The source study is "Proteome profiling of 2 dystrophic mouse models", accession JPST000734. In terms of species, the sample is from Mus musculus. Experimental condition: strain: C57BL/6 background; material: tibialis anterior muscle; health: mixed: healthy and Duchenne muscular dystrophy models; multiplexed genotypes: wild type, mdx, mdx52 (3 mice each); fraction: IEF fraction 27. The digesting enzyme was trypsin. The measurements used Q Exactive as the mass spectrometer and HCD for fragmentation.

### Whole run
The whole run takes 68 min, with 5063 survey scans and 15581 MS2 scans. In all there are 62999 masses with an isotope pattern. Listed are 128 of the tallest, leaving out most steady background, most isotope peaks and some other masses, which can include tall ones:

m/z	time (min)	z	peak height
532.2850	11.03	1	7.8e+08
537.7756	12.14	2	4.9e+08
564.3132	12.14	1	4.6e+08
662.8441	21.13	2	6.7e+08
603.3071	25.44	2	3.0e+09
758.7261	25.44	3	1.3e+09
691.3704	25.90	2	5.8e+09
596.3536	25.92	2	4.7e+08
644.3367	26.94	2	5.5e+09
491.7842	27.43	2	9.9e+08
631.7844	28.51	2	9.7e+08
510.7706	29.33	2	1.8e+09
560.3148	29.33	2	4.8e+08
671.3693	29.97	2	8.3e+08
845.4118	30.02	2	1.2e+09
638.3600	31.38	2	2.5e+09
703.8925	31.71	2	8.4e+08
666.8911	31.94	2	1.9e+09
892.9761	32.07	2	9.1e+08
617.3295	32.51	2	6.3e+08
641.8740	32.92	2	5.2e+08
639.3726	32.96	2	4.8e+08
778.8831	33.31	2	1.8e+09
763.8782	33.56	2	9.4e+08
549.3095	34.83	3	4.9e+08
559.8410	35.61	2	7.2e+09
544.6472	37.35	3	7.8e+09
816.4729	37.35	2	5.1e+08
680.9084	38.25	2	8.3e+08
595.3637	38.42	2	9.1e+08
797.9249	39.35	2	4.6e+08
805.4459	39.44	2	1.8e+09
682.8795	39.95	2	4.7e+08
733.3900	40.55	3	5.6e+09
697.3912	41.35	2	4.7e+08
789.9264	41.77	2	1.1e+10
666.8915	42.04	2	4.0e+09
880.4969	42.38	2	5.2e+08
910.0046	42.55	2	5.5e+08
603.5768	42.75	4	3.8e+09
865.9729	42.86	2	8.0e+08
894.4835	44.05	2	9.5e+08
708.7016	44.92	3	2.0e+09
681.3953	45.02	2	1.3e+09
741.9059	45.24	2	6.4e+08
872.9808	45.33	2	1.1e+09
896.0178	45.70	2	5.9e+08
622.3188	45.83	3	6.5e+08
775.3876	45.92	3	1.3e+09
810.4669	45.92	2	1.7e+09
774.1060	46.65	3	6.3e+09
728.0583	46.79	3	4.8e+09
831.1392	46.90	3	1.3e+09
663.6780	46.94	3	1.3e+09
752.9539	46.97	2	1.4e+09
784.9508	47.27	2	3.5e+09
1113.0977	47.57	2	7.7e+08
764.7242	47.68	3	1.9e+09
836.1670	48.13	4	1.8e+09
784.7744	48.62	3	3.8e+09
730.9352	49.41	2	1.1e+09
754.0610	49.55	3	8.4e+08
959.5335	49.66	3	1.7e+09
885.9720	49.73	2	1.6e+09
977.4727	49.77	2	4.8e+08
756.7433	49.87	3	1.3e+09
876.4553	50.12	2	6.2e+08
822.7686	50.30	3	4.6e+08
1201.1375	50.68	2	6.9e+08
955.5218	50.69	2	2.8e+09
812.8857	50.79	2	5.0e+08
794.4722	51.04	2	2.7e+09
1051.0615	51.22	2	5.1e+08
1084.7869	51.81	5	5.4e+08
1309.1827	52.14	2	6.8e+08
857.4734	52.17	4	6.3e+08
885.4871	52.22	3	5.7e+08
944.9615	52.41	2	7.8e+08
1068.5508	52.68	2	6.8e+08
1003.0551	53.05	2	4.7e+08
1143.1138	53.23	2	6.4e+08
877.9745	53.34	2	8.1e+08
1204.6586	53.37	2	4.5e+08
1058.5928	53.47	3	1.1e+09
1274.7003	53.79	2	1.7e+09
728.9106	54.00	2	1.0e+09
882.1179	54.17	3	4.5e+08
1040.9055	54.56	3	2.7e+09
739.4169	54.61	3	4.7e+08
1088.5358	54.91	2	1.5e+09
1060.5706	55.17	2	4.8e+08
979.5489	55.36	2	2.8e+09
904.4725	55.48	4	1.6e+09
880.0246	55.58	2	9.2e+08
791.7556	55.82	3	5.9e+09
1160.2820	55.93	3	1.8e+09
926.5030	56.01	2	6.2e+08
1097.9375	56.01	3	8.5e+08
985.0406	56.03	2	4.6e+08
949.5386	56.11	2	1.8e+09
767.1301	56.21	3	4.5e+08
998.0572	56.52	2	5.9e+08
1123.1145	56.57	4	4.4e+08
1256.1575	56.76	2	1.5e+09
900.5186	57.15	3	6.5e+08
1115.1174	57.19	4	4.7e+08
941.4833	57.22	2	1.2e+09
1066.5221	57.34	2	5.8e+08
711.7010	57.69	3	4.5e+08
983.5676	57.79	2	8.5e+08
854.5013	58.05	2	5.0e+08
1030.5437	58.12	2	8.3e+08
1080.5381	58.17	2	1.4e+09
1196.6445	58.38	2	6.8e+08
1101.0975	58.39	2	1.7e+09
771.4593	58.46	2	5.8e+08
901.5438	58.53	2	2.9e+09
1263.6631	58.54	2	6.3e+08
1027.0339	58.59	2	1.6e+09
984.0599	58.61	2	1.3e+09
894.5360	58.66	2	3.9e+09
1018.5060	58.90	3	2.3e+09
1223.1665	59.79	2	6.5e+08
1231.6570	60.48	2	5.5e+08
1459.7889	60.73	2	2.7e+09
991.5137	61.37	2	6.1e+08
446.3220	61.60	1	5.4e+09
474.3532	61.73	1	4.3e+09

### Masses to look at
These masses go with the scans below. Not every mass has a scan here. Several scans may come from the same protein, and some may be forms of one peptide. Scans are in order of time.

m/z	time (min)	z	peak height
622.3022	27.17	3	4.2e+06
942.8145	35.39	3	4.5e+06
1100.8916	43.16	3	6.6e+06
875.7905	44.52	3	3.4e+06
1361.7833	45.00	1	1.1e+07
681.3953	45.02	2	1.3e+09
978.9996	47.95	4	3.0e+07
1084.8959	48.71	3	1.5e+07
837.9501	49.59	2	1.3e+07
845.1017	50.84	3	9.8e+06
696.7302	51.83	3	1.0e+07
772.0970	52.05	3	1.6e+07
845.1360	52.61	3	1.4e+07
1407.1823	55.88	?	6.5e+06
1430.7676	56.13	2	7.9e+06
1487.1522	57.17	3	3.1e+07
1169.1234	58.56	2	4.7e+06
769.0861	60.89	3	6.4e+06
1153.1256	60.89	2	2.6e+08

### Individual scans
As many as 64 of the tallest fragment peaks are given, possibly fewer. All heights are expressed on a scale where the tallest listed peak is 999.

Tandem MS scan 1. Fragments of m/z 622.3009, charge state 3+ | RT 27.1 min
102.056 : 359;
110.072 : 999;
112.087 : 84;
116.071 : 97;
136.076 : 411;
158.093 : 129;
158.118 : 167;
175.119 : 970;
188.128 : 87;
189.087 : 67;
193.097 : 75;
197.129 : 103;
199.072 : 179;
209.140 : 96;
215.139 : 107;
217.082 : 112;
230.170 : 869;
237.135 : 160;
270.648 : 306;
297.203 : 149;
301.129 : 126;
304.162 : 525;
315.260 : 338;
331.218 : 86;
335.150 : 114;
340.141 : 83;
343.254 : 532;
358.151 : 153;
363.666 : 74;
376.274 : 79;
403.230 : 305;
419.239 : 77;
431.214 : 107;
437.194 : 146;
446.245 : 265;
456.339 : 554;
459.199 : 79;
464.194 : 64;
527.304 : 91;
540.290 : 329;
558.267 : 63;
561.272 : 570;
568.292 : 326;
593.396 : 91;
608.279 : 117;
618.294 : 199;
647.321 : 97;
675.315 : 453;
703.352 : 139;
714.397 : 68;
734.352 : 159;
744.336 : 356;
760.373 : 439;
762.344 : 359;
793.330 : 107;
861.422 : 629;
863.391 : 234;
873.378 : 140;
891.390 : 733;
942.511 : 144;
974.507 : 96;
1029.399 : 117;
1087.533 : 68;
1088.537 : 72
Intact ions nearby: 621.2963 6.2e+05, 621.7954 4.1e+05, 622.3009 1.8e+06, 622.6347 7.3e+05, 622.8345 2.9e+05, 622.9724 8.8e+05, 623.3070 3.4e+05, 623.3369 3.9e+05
Possible sequences:
#1 (+229.16)-TDDGGSEITGYHVER: 0.99
Source protein: Titin (Ttn, A2ASS6)
Explained peaks: 102.056 imm E | 110.072 imm H | 112.087 imm R-17 | 136.076 imm Y | 158.093 y1-17 | 175.119 y1 | 189.087 internal SE-28 | 197.129 internal IT-18 | 199.072 internal SE-18 | 209.140 internal HV-28 | 215.139 internal IT | 217.082 internal SE | 230.170 intact tag | 237.135 internal HV | 270.648 y4(2+) | 301.129 internal YH | 304.162 y2 | 331.218 b1 | 358.151 internal GYH | 403.230 y3 | 431.214 y7(2+) | 446.245 b2 | 459.199 internal TGYH | 540.290 y4 | 561.272 b3 | 618.294 b4 | 647.321 a5 | 675.315 b5 | 703.352 y5 | 734.352 a6 | 744.336 b6-18 | 760.373 y6 | 762.344 b6 | 861.422 y7 | 863.391 a7 | 873.378 b7-18 | 891.390 b7 | 974.507 y8

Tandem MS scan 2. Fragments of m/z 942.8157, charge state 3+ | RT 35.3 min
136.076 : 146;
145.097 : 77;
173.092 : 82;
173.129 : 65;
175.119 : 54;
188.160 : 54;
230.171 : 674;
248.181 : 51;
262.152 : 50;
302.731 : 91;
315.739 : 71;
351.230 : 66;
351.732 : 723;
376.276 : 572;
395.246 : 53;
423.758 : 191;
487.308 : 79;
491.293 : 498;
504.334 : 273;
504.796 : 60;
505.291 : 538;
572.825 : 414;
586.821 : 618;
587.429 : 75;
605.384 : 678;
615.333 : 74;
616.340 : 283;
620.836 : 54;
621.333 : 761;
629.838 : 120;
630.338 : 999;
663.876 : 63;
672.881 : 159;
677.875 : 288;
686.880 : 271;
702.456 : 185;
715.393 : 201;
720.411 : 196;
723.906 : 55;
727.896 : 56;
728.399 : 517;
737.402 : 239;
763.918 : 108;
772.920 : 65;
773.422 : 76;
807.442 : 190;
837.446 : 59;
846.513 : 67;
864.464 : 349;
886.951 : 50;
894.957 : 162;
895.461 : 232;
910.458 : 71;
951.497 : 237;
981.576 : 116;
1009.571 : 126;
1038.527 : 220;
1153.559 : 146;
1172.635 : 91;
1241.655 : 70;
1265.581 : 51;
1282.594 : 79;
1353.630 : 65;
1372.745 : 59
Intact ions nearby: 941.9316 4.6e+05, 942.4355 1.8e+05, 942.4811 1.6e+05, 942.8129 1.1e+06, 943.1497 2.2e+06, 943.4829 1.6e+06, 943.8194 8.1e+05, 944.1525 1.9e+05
Possible sequences:
#1 (+229.16)-K(+229.16)DSGYYSLTAEN(+0.98)SSGSDTQK(+229.16): 0.99
Source protein: Titin (Ttn, A2ASS6)
Explained peaks: 136.076 imm Y | 145.097 internal TA-28 | 173.092 internal TA | 230.171 intact tag | 351.732 b2(2+) | 376.276 y1 | 395.246 b3(2+) | 423.758 b4(2+) | 487.308 y2-17 | 504.334 y2 | 505.291 b5(2+) | 586.821 b6(2+) | 587.429 b1 | 605.384 y3 | 621.333 b7-18(2+) | 630.338 b7(2+) | 677.875 b8-18(2+) | 686.880 b8(2+) | 702.456 b2 | 720.411 y4 | 728.399 b9-18(2+) | 737.402 b9(2+) | 763.918 b10-18(2+) | 772.920 b10(2+) | 773.422 b10(2+) isotope | 807.442 y5 | 837.446 b11(2+) | 846.513 b4 | 864.464 y6 | 894.957 b12(2+) | 895.461 b12(2+) isotope | 951.497 y7 | 981.576 a5 | 1009.571 b5 | 1038.527 y8 | 1153.559 y9 | 1172.635 b6 | 1241.655 b7-18 | 1265.581 y10-17 | 1282.594 y10 | 1353.630 y11 | 1372.745 b8

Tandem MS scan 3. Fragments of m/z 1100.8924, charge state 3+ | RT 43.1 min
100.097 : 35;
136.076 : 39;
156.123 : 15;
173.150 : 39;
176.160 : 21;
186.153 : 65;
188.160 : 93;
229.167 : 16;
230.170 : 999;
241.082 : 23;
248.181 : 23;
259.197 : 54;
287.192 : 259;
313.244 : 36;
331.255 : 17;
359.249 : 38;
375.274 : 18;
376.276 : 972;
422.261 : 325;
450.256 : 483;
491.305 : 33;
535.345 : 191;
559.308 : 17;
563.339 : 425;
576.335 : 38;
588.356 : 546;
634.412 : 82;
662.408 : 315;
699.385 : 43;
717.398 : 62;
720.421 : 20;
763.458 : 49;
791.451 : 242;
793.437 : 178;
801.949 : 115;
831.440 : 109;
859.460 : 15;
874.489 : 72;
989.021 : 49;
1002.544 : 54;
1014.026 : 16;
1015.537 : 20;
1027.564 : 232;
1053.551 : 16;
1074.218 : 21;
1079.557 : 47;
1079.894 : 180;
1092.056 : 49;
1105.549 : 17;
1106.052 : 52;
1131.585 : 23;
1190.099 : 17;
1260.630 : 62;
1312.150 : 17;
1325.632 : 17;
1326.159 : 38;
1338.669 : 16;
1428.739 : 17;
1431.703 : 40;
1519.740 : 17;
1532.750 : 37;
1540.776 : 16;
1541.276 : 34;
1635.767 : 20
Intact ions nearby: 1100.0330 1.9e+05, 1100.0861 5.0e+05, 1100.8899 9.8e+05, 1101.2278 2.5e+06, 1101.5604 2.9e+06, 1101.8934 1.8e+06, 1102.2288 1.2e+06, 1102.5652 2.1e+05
Possible sequences:
#1 (+229.16)-GYIVEM(+15.99)QEEGTTDW(+31.99)K(+229.16)PVNEPDK(+229.16): 0.90
Source protein: Titin (Ttn, A2ASS6)
Explained peaks: 136.076 imm Y | 230.170 intact tag | 259.197 a1 | 287.192 b1 | 359.249 y1-17 | 376.276 y1 | 422.261 a2 | 450.256 b2 | 491.305 y2 | 535.345 a3 | 563.339 b3 | 576.335 internal W(+31.99)K(+229.16) | 588.356 y3 | 634.412 a4 | 662.408 b4 | 699.385 y4-18 | 717.398 y4 | 763.458 a5 | 791.451 b5 | 793.437 y9-17(2+) | 801.949 y9(2+) | 831.440 y5 | 859.460 y10(2+) | 874.489 b6-64 | 989.021 y13(2+) | 1002.544 b7-64 | 1027.564 y7 | 1053.551 y14(2+) | 1079.557 p-64(3+) | 1131.585 b8-64 | 1260.630 b9-64 | 1519.740 b12-64

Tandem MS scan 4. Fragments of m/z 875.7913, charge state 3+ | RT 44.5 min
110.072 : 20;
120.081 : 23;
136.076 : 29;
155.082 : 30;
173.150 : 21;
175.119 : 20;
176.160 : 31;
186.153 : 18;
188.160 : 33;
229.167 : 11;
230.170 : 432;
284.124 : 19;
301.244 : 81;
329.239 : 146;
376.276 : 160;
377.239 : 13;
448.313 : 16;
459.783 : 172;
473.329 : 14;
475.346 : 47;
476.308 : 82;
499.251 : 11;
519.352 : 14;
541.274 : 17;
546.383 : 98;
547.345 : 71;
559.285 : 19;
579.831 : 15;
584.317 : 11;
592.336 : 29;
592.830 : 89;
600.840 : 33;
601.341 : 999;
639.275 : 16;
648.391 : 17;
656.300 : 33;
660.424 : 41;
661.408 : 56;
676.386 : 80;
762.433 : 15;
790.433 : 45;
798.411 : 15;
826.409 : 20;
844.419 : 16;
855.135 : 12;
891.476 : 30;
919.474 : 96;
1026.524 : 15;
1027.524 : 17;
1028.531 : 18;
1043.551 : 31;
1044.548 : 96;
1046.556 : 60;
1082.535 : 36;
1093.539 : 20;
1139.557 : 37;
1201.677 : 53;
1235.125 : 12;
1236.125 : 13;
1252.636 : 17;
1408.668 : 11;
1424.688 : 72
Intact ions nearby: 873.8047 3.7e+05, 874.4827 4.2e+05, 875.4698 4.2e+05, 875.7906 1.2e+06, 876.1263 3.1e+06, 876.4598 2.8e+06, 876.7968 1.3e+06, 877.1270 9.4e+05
Possible sequences:
#1 (+229.16)-VFAENEYGIGDPGETRDAVK(+229.16): 0.99
Source protein: Titin (Ttn, A2ASS6)
Explained peaks: 120.081 imm F | 136.076 imm Y | 155.082 internal PG | 230.170 intact tag | 284.124 internal PGE | 301.244 a1 | 329.239 b1 | 376.276 y1 | 448.313 a2 | 459.783 y6(2+) | 475.346 y2 | 476.308 b2 | 519.352 a3 | 541.274 internal PGETR | 546.383 y3 | 547.345 b3 | 592.336 y9-18(2+) | 592.830 y9-17(2+) | 601.341 y9(2+) | 648.391 a4 | 656.300 internal PGETRD | 661.408 y4 | 676.386 b4 | 762.433 a5 | 790.433 b5 | 891.476 a6 | 919.474 b6 | 1082.535 b7 | 1139.557 b8 | 1201.677 y9 | 1252.636 b9 | 1424.688 b11

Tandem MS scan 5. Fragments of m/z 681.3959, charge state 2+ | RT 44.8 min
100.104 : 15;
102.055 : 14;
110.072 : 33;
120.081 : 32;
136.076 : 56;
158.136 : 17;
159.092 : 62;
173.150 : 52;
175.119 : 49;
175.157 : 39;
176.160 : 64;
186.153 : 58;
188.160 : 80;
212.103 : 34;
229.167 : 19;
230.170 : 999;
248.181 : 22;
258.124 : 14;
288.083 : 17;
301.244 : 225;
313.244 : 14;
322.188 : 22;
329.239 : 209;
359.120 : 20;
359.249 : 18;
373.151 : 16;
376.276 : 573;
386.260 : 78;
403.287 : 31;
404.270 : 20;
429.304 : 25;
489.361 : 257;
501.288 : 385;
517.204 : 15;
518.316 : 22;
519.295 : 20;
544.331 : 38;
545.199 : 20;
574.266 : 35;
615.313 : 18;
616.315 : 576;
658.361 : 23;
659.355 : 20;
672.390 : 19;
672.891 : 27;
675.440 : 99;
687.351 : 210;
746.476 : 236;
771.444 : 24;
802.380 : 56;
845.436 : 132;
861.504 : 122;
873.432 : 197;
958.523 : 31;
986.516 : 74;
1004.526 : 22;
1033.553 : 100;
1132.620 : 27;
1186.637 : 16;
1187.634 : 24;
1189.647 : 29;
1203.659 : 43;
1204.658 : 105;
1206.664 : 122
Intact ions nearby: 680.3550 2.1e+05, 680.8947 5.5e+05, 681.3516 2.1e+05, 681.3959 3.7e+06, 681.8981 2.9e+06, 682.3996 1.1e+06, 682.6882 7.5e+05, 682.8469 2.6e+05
Possible sequences:
#1 (+229.16)-VGDDAWIK(+229.16): 0.99
Source protein: Titin (Ttn, A2ASS6)
Explained peaks: 159.092 imm W | 230.170 intact tag | 258.124 internal AW | 288.083 internal GDD | 301.244 a1 | 329.239 b1 | 359.120 internal GDDA | 359.249 y1-17 | 373.151 internal DAW | 376.276 y1 | 386.260 b2 | 489.361 y2 | 501.288 b3 | 616.315 b4 | 659.355 a5 | 672.390 p-18(2+) | 672.891 p-18(2+) isotope | 675.440 y3 | 687.351 b5 | 746.476 y4 | 845.436 a6 | 861.504 y5 | 873.432 b6 | 958.523 y6-18 | 986.516 b7 | 1033.553 y7

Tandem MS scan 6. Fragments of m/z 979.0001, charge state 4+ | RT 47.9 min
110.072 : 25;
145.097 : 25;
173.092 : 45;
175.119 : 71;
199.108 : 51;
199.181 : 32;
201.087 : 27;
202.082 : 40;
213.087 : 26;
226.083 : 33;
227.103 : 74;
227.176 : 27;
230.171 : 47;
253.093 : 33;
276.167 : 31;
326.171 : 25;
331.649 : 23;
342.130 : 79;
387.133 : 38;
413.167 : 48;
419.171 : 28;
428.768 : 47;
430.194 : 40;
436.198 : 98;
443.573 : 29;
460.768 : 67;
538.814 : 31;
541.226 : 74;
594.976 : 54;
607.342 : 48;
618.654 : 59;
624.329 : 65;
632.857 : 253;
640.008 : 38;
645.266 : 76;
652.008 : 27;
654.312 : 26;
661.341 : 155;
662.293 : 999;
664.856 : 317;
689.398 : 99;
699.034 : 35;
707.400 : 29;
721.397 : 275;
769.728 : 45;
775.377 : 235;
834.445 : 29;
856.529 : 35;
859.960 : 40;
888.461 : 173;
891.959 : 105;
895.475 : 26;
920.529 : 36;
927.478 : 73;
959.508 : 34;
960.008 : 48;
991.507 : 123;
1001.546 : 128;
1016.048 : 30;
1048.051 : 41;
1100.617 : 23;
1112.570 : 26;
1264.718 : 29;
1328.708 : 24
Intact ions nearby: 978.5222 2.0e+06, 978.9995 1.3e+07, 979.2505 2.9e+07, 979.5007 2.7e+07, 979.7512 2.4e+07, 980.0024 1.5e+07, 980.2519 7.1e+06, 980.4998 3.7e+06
Possible sequences:
#1 (+229.16)-AM(+15.99)K(+229.16)DGVHDIPEDAQLETAENSSVIIIPEC(+57.02)TR: 0.99
Source protein: Titin (Ttn, A2ASS6)
Explained peaks: 110.072 imm H | 145.097 internal TA-28 | 173.092 internal TA | 175.119 y1 | 199.108 internal PE-28 | 199.181 internal II-28 | 201.087 internal AE | 202.082 internal NS | 227.103 internal PE | 227.176 internal II | 230.171 intact tag | 253.093 internal HD | 276.167 y2 | 326.171 internal DIP | 331.649 y5(2+) | 342.130 internal PED | 387.133 internal PEC(+57.02) | 413.167 internal PEDA | 419.171 y3-17 | 436.198 y3 | 443.573 b8(3+) | 460.768 b4(2+) | 538.814 b6(2+) | 541.226 internal PEDAQ | 594.976 b12(3+) | 607.342 b7(2+) | 618.654 b13(3+) | 645.266 y5-17 | 654.312 internal PEDAQL | 661.341 b14(3+) | 662.293 y5 | 664.856 b8(2+) | 699.034 b15(3+) | 721.397 b9(2+) | 775.377 y6 | 834.445 b11(2+) | 856.529 b4-64 | 888.461 y7 | 891.959 b12(2+) | 920.529 b4 | 927.478 b13(2+) | 991.507 b14(2+) | 1001.546 y8 | 1048.051 b15(2+) | 1100.617 y9 | 1112.570 b16(2+) | 1328.708 b8

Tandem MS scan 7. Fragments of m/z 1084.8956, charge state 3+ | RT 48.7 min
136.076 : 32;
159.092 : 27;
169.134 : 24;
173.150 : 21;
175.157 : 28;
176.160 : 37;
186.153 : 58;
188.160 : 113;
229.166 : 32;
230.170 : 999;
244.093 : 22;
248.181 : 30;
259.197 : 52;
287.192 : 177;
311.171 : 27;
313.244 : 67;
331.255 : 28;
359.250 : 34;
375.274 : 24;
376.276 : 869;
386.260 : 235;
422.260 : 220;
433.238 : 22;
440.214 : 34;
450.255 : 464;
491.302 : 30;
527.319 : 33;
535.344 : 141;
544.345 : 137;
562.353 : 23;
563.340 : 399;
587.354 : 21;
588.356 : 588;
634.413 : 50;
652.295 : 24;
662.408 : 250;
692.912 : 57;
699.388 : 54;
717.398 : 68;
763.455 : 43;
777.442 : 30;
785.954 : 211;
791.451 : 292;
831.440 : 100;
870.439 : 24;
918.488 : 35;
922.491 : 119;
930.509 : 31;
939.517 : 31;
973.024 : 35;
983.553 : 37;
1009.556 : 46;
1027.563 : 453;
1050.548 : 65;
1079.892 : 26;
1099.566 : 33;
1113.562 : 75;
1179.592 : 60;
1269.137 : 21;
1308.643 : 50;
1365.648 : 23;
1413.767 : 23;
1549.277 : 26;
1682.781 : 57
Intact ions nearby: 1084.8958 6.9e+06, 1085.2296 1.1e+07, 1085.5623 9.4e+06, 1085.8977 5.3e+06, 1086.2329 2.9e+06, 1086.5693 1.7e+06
Relative to scan 3, the neutral mass is about 47.99 Da lighter. Shared peaks include that scan's b4, b5, y1, y2, y3, y4, y5 and y7.
Possible sequences:
#1 (+229.16)-GYIVEMQEEGTTDWK(+229.16)PVNEPDK(+229.16): 0.99
Source protein: Titin (Ttn, A2ASS6)
Explained peaks: 136.076 imm Y | 159.092 imm W | 230.170 intact tag | 244.093 internal NE | 259.197 a1 | 287.192 b1 | 311.171 internal PVN | 359.250 y1-17 | 376.276 y1 | 422.260 a2 | 440.214 internal PVNE | 450.255 b2 | 491.302 y2 | 535.344 a3 | 544.345 internal WK(+229.16) | 563.340 b3 | 588.356 y3 | 634.413 a4 | 652.295 internal PVNEPD | 662.408 b4 | 692.912 y8(2+) | 699.388 y4-18 | 717.398 y4 | 763.455 a5 | 777.442 y9-17(2+) | 785.954 y9(2+) | 791.451 b5 | 831.440 y5 | 922.491 b6 | 930.509 y6 | 973.024 y13(2+) | 1009.556 y7-18 | 1027.563 y7 | 1050.548 b7 | 1113.562 b15(2+) | 1179.592 b8 | 1308.643 b9 | 1365.648 b10 | 1682.781 b13

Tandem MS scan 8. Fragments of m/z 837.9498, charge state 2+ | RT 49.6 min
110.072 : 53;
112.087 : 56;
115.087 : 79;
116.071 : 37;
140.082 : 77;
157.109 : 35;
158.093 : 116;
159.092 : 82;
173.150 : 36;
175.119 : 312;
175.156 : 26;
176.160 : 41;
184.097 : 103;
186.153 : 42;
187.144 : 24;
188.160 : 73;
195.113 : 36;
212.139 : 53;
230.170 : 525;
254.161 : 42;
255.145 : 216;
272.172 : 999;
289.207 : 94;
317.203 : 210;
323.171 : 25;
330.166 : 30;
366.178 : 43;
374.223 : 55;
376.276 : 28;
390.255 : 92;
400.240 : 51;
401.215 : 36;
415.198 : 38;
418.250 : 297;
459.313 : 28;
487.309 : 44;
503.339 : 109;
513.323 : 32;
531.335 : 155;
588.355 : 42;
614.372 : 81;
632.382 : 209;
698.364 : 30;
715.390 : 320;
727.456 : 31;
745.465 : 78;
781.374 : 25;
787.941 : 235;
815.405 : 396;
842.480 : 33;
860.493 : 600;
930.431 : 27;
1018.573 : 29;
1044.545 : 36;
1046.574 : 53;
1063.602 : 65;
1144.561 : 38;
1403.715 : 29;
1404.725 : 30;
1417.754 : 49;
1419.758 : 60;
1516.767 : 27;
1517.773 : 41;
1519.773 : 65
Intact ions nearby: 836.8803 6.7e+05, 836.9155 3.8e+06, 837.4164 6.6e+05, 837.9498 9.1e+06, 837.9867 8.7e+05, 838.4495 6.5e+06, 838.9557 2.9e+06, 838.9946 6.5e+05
Possible sequences:
#1 (+229.16)-STITLDWK(+100.02)EPR: 0.90
Source protein: Titin (Ttn, A2ASS6)
Explained peaks: 112.087 imm R-17 | 157.109 y1-18 | 158.093 y1-17 | 159.092 imm W | 175.119 y1 | 230.170 intact tag | 254.161 y2-18 | 255.145 y2-17 | 272.172 y2 | 289.207 a1 | 317.203 b1 | 330.166 internal TLD | 390.255 a2 | 400.240 b2-18 | 401.215 y3 | 415.198 internal WK(+100.02) | 418.250 b2 | 503.339 a3 | 513.323 b3-18 | 531.335 b3 | 614.372 b4-18 | 632.382 b4 | 727.456 b5-18 | 745.465 b5 | 815.405 y5 | 842.480 b6-18 | 860.493 b6 | 930.431 y6 | 1018.573 a7 | 1046.574 b7 | 1144.561 y8 | 1403.715 b9 | 1404.725 b9 isotope

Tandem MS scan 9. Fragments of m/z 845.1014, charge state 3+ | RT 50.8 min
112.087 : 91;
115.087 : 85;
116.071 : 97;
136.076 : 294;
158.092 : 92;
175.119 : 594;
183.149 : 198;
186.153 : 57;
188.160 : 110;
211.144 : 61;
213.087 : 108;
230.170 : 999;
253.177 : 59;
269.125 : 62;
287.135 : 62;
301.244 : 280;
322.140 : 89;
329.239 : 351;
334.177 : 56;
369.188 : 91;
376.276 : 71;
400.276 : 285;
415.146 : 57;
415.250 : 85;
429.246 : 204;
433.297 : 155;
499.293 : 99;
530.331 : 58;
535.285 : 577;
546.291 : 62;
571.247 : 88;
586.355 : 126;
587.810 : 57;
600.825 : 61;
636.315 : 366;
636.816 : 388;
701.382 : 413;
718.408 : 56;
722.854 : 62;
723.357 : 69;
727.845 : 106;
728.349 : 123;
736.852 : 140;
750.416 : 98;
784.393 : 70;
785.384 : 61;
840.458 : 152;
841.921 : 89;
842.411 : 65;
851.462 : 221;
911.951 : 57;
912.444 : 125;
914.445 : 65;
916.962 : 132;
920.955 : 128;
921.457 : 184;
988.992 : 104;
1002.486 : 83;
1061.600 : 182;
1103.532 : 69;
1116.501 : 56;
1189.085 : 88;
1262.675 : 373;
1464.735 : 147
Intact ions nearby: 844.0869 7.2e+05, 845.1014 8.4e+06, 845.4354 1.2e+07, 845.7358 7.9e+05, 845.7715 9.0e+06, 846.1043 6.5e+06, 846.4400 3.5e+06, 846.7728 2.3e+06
Possible sequences:
#1 (+229.16)-VAWDRPDSDGGSPITGYLIER: 0.99
Source protein: Titin (Ttn, A2ASS6)
Explained peaks: 112.087 imm R-17 | 136.076 imm Y | 158.092 y1-17 | 175.119 y1 | 183.149 internal PI-28 | 211.144 internal PI | 213.087 internal PD | 230.170 intact tag | 287.135 y2-17 | 301.244 a1 | 322.140 internal TGY | 329.239 b1 | 334.177 internal GYL | 369.188 internal DRP | 400.276 b2 | 415.146 internal PDSD | 429.246 b5(2+) | 530.331 y4 | 535.285 b7(2+) | 586.355 b3 | 636.315 b9(2+) | 636.816 b9(2+) isotope | 701.382 b4 | 727.845 b12-18(2+) | 728.349 b12-18(2+) isotope | 736.852 b12(2+) | 750.416 y6 | 785.384 b13(2+) | 840.458 b5-17 | 841.921 b14(2+) | 851.462 y7 | 911.951 b16-18(2+) | 912.444 b16-17(2+) | 916.962 y17(2+) | 920.955 b16(2+) | 921.457 b16(2+) isotope | 1002.486 b17(2+) | 1061.600 y9 | 1262.675 y12 | 1464.735 y14

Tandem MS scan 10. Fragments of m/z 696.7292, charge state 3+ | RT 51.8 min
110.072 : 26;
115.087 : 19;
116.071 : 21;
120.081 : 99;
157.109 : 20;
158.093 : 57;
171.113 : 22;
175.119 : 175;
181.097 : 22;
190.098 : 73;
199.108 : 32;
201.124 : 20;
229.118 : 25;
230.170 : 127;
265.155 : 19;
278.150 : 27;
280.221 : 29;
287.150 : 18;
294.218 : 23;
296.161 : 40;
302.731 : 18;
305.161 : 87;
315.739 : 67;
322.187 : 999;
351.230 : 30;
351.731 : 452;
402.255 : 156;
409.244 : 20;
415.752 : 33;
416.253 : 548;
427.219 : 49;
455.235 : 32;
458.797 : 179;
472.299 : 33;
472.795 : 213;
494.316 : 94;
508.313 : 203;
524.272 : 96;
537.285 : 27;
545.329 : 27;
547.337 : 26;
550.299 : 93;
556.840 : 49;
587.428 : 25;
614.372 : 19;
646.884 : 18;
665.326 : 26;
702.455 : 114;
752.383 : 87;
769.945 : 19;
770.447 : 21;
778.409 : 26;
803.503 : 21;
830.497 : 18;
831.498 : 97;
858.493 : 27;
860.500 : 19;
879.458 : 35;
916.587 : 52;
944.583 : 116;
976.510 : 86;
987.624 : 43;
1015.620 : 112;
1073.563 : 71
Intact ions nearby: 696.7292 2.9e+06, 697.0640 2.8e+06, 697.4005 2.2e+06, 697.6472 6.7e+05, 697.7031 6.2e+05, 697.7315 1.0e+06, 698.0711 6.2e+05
Possible sequences:
#1 (+229.16)-K(+229.16)DELAPPTLDLDFR: 0.99
Source protein: Titin (Ttn, A2ASS6)
Explained peaks: 120.081 imm F | 157.109 y1-18 | 158.093 y1-17 | 171.113 internal PT-28 | 175.119 y1 | 181.097 internal PT-18 | 199.108 internal PT | 201.124 internal LD-28 | 229.118 internal LD | 230.170 intact tag | 278.150 internal PPT-18 | 294.218 b1(2+) | 296.161 internal PPT | 305.161 y2-17 | 322.187 y2 | 351.731 b2(2+) | 409.244 internal PPTL | 416.253 b3(2+) | 427.219 internal PTLD | 472.795 b4(2+) | 508.313 b5(2+) | 524.272 internal PPTLD | 537.285 y9(2+) | 550.299 y4 | 556.840 b6(2+) | 587.428 b1 | 646.884 b8-18(2+) | 665.326 y5 | 702.455 b2 | 769.945 b10(2+) | 770.447 b10(2+) isotope | 778.409 y6 | 803.503 a3 | 831.498 b3 | 879.458 y7 | 916.587 a4 | 944.583 b4 | 976.510 y8 | 987.624 a5 | 1015.620 b5 | 1073.563 y9

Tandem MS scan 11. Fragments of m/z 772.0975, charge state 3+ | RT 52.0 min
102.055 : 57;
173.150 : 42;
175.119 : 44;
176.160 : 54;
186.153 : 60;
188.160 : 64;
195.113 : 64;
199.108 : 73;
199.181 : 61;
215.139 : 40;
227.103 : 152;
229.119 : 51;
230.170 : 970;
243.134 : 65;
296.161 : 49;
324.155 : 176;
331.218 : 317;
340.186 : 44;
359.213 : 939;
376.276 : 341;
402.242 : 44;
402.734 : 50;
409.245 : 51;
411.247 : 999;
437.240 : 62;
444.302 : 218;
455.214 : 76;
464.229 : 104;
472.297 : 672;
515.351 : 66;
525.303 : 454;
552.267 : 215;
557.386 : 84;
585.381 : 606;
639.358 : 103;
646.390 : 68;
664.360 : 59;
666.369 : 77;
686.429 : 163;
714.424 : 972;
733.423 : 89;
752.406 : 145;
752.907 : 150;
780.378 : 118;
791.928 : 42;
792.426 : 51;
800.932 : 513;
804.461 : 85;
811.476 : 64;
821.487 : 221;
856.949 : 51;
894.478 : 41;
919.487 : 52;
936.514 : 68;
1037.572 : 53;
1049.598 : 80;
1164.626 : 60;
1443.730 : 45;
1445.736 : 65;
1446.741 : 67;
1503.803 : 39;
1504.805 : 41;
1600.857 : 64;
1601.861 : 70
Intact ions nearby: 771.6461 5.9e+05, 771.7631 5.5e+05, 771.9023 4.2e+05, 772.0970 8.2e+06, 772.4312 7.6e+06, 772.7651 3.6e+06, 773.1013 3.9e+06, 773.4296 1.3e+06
Possible sequences:
#1 (+229.16)-EILEPPEIDLDASMRK(+229.16): 0.99
Source protein: Titin (Ttn, A2ASS6)
Explained peaks: 102.055 imm E | 195.113 internal PP | 199.108 internal EP-28 | 215.139 internal LE-28 | 227.103 internal EP | 229.119 internal ID | 230.170 intact tag | 243.134 internal LE | 324.155 internal EPP | 331.218 a1 | 340.186 internal LEP | 359.213 b1 | 376.276 y1 | 402.242 y5-18(2+) | 402.734 y5-17(2+) | 411.247 y5(2+) | 437.240 internal LEPP | 444.302 a2 | 455.214 internal PEID | 472.297 b2 | 515.351 y2-17 | 525.303 y7(2+) | 552.267 internal PPEID | 557.386 a3 | 585.381 b3 | 639.358 y9(2+) | 646.390 y3-17 | 686.429 a4 | 714.424 b4 | 733.423 y4-17 | 752.406 y11(2+) | 752.907 y11(2+) isotope | 791.928 y12-18(2+) | 792.426 y12-17(2+) | 800.932 y12(2+) | 804.461 y5-17 | 811.476 b5 | 821.487 y5 | 919.487 y6-17 | 936.514 y6 | 1037.572 b7 | 1049.598 y7 | 1164.626 y8 | 1503.803 y11 | 1504.805 y11 isotope | 1600.857 y12 | 1601.861 y12 isotope

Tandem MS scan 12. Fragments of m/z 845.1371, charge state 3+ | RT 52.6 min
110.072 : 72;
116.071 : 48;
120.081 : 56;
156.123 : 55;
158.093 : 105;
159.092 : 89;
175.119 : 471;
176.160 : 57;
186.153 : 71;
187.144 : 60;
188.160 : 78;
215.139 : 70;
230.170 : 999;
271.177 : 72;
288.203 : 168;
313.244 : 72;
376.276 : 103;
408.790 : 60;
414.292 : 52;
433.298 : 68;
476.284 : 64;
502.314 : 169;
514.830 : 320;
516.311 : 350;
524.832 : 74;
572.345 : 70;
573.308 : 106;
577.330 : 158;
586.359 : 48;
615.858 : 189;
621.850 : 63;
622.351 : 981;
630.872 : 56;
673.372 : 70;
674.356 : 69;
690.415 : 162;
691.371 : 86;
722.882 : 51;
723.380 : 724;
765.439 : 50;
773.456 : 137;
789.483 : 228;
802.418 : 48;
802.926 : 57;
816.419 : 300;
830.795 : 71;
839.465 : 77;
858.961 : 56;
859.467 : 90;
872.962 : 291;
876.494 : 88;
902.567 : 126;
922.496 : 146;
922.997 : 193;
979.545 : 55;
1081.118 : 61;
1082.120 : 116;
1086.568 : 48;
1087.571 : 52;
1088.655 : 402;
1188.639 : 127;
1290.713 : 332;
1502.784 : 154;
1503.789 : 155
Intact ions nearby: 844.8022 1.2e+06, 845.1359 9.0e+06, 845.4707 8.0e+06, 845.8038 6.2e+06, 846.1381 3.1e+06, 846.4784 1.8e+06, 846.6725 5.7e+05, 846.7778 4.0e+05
Possible sequences:
#1 (+229.16)-DK(+100.02)TK(+229.16)PDSDWIVITSTLR: 0.85
Source protein: Titin (Ttn, A2ASS6)
Explained peaks: 158.093 y1-17 | 159.092 imm W | 175.119 y1 | 187.144 internal IT-28 | 215.139 internal IT | 230.170 intact tag | 271.177 y2-17 | 288.203 y2 | 476.284 y4 | 516.311 b4(2+) | 573.308 b2 | 577.330 y5 | 622.351 b6(2+) | 674.356 b3 | 690.415 y6 | 723.380 b8(2+) | 789.483 y7 | 816.419 b9(2+) | 839.465 p-17(3+) | 872.962 b10(2+) | 902.567 y8 | 922.496 b11(2+) | 922.997 b11(2+) isotope | 1088.655 y9 | 1290.713 y11 | 1502.784 y13 | 1503.789 y13 isotope

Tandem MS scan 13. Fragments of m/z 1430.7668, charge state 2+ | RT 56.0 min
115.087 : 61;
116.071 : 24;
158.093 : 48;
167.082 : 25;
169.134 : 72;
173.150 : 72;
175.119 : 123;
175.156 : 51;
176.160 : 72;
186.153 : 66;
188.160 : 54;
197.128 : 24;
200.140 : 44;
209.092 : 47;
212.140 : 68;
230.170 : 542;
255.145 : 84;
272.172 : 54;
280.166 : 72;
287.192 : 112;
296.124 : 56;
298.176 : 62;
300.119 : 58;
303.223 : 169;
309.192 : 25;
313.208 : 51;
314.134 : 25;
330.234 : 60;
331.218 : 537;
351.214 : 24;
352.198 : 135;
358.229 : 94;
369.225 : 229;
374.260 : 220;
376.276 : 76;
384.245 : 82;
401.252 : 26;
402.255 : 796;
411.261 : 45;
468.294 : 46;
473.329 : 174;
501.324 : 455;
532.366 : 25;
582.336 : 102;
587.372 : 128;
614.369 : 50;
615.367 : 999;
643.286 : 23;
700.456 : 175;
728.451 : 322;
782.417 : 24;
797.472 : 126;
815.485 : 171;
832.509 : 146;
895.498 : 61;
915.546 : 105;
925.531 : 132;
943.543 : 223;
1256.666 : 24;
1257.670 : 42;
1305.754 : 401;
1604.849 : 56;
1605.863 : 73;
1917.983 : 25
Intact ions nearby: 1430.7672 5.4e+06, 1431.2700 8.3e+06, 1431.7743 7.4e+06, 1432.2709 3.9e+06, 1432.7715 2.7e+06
Possible sequences:
#1 (+229.16)-TAVNISQPSEPSDPVTILAENVPPR: 0.99
Source protein: Titin (Ttn, A2ASS6)
Explained peaks: 158.093 y1-17 | 169.134 internal PV-28 | 175.119 y1 | 197.128 internal PV | 230.170 intact tag | 255.145 y2-17 | 272.172 y2 | 280.166 internal PVT-18 | 296.124 internal PSE-18 | 298.176 internal PVT | 300.119 internal PSD | 303.223 a1 | 314.134 internal PSE | 331.218 b1 | 351.214 y3-18 | 352.198 y3-17 | 369.225 y3 | 374.260 a2 | 384.245 b2-18 | 402.255 b2 | 411.261 internal PVTI | 468.294 y4 | 473.329 a3 | 501.324 b3 | 582.336 y5 | 587.372 a4 | 615.367 b4 | 700.456 a5 | 728.451 b5 | 782.417 y7 | 797.472 b6-18 | 815.485 b6 | 895.498 y8 | 915.546 a7 | 925.531 b7-18 | 943.543 b7 | 1256.666 b10 | 1305.754 y12 | 1917.983 y18

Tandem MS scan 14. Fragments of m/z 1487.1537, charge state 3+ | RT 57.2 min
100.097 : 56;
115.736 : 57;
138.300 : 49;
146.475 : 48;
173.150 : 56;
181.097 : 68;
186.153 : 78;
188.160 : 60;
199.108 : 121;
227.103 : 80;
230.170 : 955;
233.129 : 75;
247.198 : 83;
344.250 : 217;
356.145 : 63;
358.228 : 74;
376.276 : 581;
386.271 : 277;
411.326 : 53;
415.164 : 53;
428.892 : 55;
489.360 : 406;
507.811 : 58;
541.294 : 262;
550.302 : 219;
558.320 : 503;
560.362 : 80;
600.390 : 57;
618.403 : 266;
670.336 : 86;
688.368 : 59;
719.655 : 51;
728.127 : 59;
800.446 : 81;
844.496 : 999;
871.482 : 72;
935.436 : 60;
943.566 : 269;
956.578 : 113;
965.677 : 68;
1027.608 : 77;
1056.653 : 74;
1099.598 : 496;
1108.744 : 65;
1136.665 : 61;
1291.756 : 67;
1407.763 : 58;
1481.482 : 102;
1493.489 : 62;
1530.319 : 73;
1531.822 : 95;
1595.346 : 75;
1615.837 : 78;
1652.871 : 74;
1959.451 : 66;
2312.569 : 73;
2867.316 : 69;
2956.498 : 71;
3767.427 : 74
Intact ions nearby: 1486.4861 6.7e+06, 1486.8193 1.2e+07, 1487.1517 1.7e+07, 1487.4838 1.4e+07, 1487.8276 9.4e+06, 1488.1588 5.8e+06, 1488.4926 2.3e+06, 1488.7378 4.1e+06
Possible sequences:
#1 (+229.16)-RGDEIALDATISGSPYPTITWIK(+229.16)DENVIVPEEIK(+229.16) selected as M+2: 0.85
#2 (+229.16)-RGDEIALDATISGSPYPTITWIK(+229.16)DEN(+0.98)VIVPEEIK(+229.16) selected as M+1: 0.05
Source protein: Titin (Ttn, A2ASS6)
Explained peaks for the first candidate: 181.097 internal PT-18 | 199.108 internal PT | 227.103 internal PE | 230.170 intact tag | 356.145 internal PEE | 376.276 y1 | 386.271 b1 | 489.360 y2 | 541.294 b3-17 | 550.302 b8(2+) | 558.320 b3 | 600.390 y3-18 | 618.403 y3 | 670.336 b4-17 | 800.446 b5 | 844.496 y5 | 871.482 b6 | 943.566 y6 | 1056.653 y7 | 1099.598 b8 | 1291.756 y18(2+) | 1530.319 b24(2+) | 1615.837 b14

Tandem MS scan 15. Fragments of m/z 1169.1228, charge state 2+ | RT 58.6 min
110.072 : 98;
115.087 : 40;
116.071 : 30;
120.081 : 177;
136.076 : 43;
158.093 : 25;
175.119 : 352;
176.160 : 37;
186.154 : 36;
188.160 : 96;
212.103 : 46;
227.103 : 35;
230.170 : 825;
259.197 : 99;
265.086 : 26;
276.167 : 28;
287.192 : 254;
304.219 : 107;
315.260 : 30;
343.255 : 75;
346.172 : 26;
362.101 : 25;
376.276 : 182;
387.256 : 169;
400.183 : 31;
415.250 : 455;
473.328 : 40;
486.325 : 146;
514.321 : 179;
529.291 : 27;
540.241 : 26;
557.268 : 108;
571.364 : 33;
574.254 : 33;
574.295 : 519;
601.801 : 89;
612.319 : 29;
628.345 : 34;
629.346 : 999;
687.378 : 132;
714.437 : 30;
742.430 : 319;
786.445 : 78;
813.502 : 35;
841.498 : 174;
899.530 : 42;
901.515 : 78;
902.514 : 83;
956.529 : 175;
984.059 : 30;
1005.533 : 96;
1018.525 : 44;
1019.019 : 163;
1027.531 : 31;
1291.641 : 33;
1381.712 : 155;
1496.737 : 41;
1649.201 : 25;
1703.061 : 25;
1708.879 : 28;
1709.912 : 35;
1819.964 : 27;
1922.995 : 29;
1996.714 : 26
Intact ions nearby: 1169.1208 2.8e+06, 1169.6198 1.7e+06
Possible sequences:
#1 (+229.16)-GQVDLVDTM(+31.99)AFLVIPNSTR: 0.90
Source protein: Titin (Ttn, A2ASS6)
Explained peaks: 120.081 imm F | 158.093 y1-17 | 175.119 y1 | 212.103 internal PN | 230.170 intact tag | 259.197 a1 | 265.086 internal TM(+31.99) | 276.167 y2 | 287.192 b1 | 346.172 y3-17 | 387.256 a2 | 400.183 internal PNST | 415.250 b2 | 486.325 a3 | 514.321 b3 | 557.268 y5-17 | 574.295 y5 | 612.319 b4-17 | 629.346 b4 | 687.378 y6 | 714.437 a5 | 742.430 b5 | 786.445 y7 | 813.502 a6 | 841.498 b6 | 899.530 y8 | 956.529 b7 | 1291.641 b10 | 1381.712 y12 | 1496.737 y13 | 1922.995 y17

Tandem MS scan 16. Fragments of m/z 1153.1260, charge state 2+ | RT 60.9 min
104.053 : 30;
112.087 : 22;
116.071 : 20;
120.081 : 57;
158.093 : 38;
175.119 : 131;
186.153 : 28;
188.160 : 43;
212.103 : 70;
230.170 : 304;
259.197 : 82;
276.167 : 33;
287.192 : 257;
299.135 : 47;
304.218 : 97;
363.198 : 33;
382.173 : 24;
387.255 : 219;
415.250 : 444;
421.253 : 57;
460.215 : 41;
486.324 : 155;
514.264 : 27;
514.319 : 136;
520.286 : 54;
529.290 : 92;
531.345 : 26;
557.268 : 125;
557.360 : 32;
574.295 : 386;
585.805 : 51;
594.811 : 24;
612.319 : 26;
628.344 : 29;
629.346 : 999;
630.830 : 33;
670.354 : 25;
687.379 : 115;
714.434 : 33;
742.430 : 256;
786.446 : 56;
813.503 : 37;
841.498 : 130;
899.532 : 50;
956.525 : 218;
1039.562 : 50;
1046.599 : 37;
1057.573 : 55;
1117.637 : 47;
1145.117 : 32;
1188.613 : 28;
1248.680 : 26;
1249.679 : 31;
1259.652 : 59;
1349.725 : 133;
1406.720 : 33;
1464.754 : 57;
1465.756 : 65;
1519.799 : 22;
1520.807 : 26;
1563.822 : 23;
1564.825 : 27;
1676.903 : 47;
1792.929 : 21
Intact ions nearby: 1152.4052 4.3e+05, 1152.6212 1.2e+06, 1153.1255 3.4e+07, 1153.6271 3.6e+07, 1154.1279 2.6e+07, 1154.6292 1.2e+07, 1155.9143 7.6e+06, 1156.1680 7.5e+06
Against scan 15, the neutral mass is about 31.99 Da lighter. Shared peaks include scan 15's b6, b7, y1, y2, y5, y6, y7 and y8. Moved by the same mass: scan 15's b10 to 1259.652, y12 to 1349.725, y13 to 1464.754.
Possible sequences:
#1 (+229.16)-GQVDLVDTMAFLVIPNSTR: 0.99
Source protein: Titin (Ttn, A2ASS6)
Explained peaks: 104.053 imm M | 112.087 imm R-17 | 120.081 imm F | 158.093 y1-17 | 175.119 y1 | 212.103 internal PN | 230.170 intact tag | 259.197 a1 | 276.167 y2 | 287.192 b1 | 299.135 internal PNS | 363.198 y3 | 387.255 a2 | 415.250 b2 | 460.215 y4-17 | 486.324 a3 | 514.319 b3 | 557.268 y5-17 | 574.295 y5 | 612.319 b4-17 | 629.346 b4 | 670.354 y6-17 | 687.379 y6 | 714.434 a5 | 742.430 b5 | 786.446 y7 | 813.503 a6 | 841.498 b6 | 899.532 y8 | 956.525 b7 | 1039.562 b8-18 | 1046.599 y9 | 1057.573 b8 | 1117.637 y10 | 1188.613 b9 | 1248.680 y11 | 1249.679 y11 isotope | 1259.652 b10 | 1349.725 y12 | 1406.720 b11 | 1464.754 y13 | 1465.756 y13 isotope | 1519.799 b12 | 1520.807 b12 isotope | 1563.822 y14 | 1564.825 y14 isotope | 1676.903 y15

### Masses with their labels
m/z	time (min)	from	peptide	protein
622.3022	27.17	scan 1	(+229.16)-TDDGGSEITGYHVER	Ttn
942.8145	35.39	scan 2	(+229.16)-K(+229.16)DSGYYSLTAEN(+0.98)SSGSDTQK(+229.16)	Ttn
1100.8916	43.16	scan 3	(+229.16)-GYIVEM(+15.99)QEEGTTDW(+31.99)K(+229.16)PVNEPDK(+229.16)	Ttn
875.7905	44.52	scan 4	(+229.16)-VFAENEYGIGDPGETRDAVK(+229.16)	Ttn
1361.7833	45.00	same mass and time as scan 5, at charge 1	(+229.16)-VGDDAWIK(+229.16)	Ttn
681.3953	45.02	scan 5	(+229.16)-VGDDAWIK(+229.16)	Ttn
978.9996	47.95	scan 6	(+229.16)-AM(+15.99)K(+229.16)DGVHDIPEDAQLETAENSSVIIIPEC(+57.02)TR	Ttn
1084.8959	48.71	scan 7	(+229.16)-GYIVEMQEEGTTDWK(+229.16)PVNEPDK(+229.16)	Ttn
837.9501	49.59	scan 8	(+229.16)-STITLDWK(+100.02)EPR	Ttn
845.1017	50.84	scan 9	(+229.16)-VAWDRPDSDGGSPITGYLIER	Ttn
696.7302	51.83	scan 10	(+229.16)-K(+229.16)DELAPPTLDLDFR	Ttn
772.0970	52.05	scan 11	(+229.16)-EILEPPEIDLDASMRK(+229.16)	Ttn
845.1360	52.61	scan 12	(+229.16)-DK(+100.02)TK(+229.16)PDSDWIVITSTLR	Ttn
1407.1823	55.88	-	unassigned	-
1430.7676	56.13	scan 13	(+229.16)-TAVNISQPSEPSDPVTILAENVPPR	Ttn
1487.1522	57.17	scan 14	(+229.16)-RGDEIALDATISGSPYPTITWIK(+229.16)DENVIVPEEIK(+229.16) selected as M+2	Ttn
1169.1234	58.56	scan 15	(+229.16)-GQVDLVDTM(+31.99)AFLVIPNSTR	Ttn
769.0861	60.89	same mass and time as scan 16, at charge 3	(+229.16)-GQVDLVDTMAFLVIPNSTR	Ttn
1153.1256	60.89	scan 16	(+229.16)-GQVDLVDTMAFLVIPNSTR	Ttn

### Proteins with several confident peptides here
- Scans 1, 2, 3, 4, 5, 6, 7, 8, 9, 10, 11, 12, 13, 14, 15 and 16: 14 peptides of Titin (Ttn, A2ASS6). These scans cover residues 16482-16515, 16631-16647, 17098-17108, 17527-17548, 17642-17672, 18601-18614, 20388-20403, 20441-20459, 20753-20772, 20899-20919, 21059-21083, 21649-21668, 22385-22399 and 22503-22510 of its 35213 residues.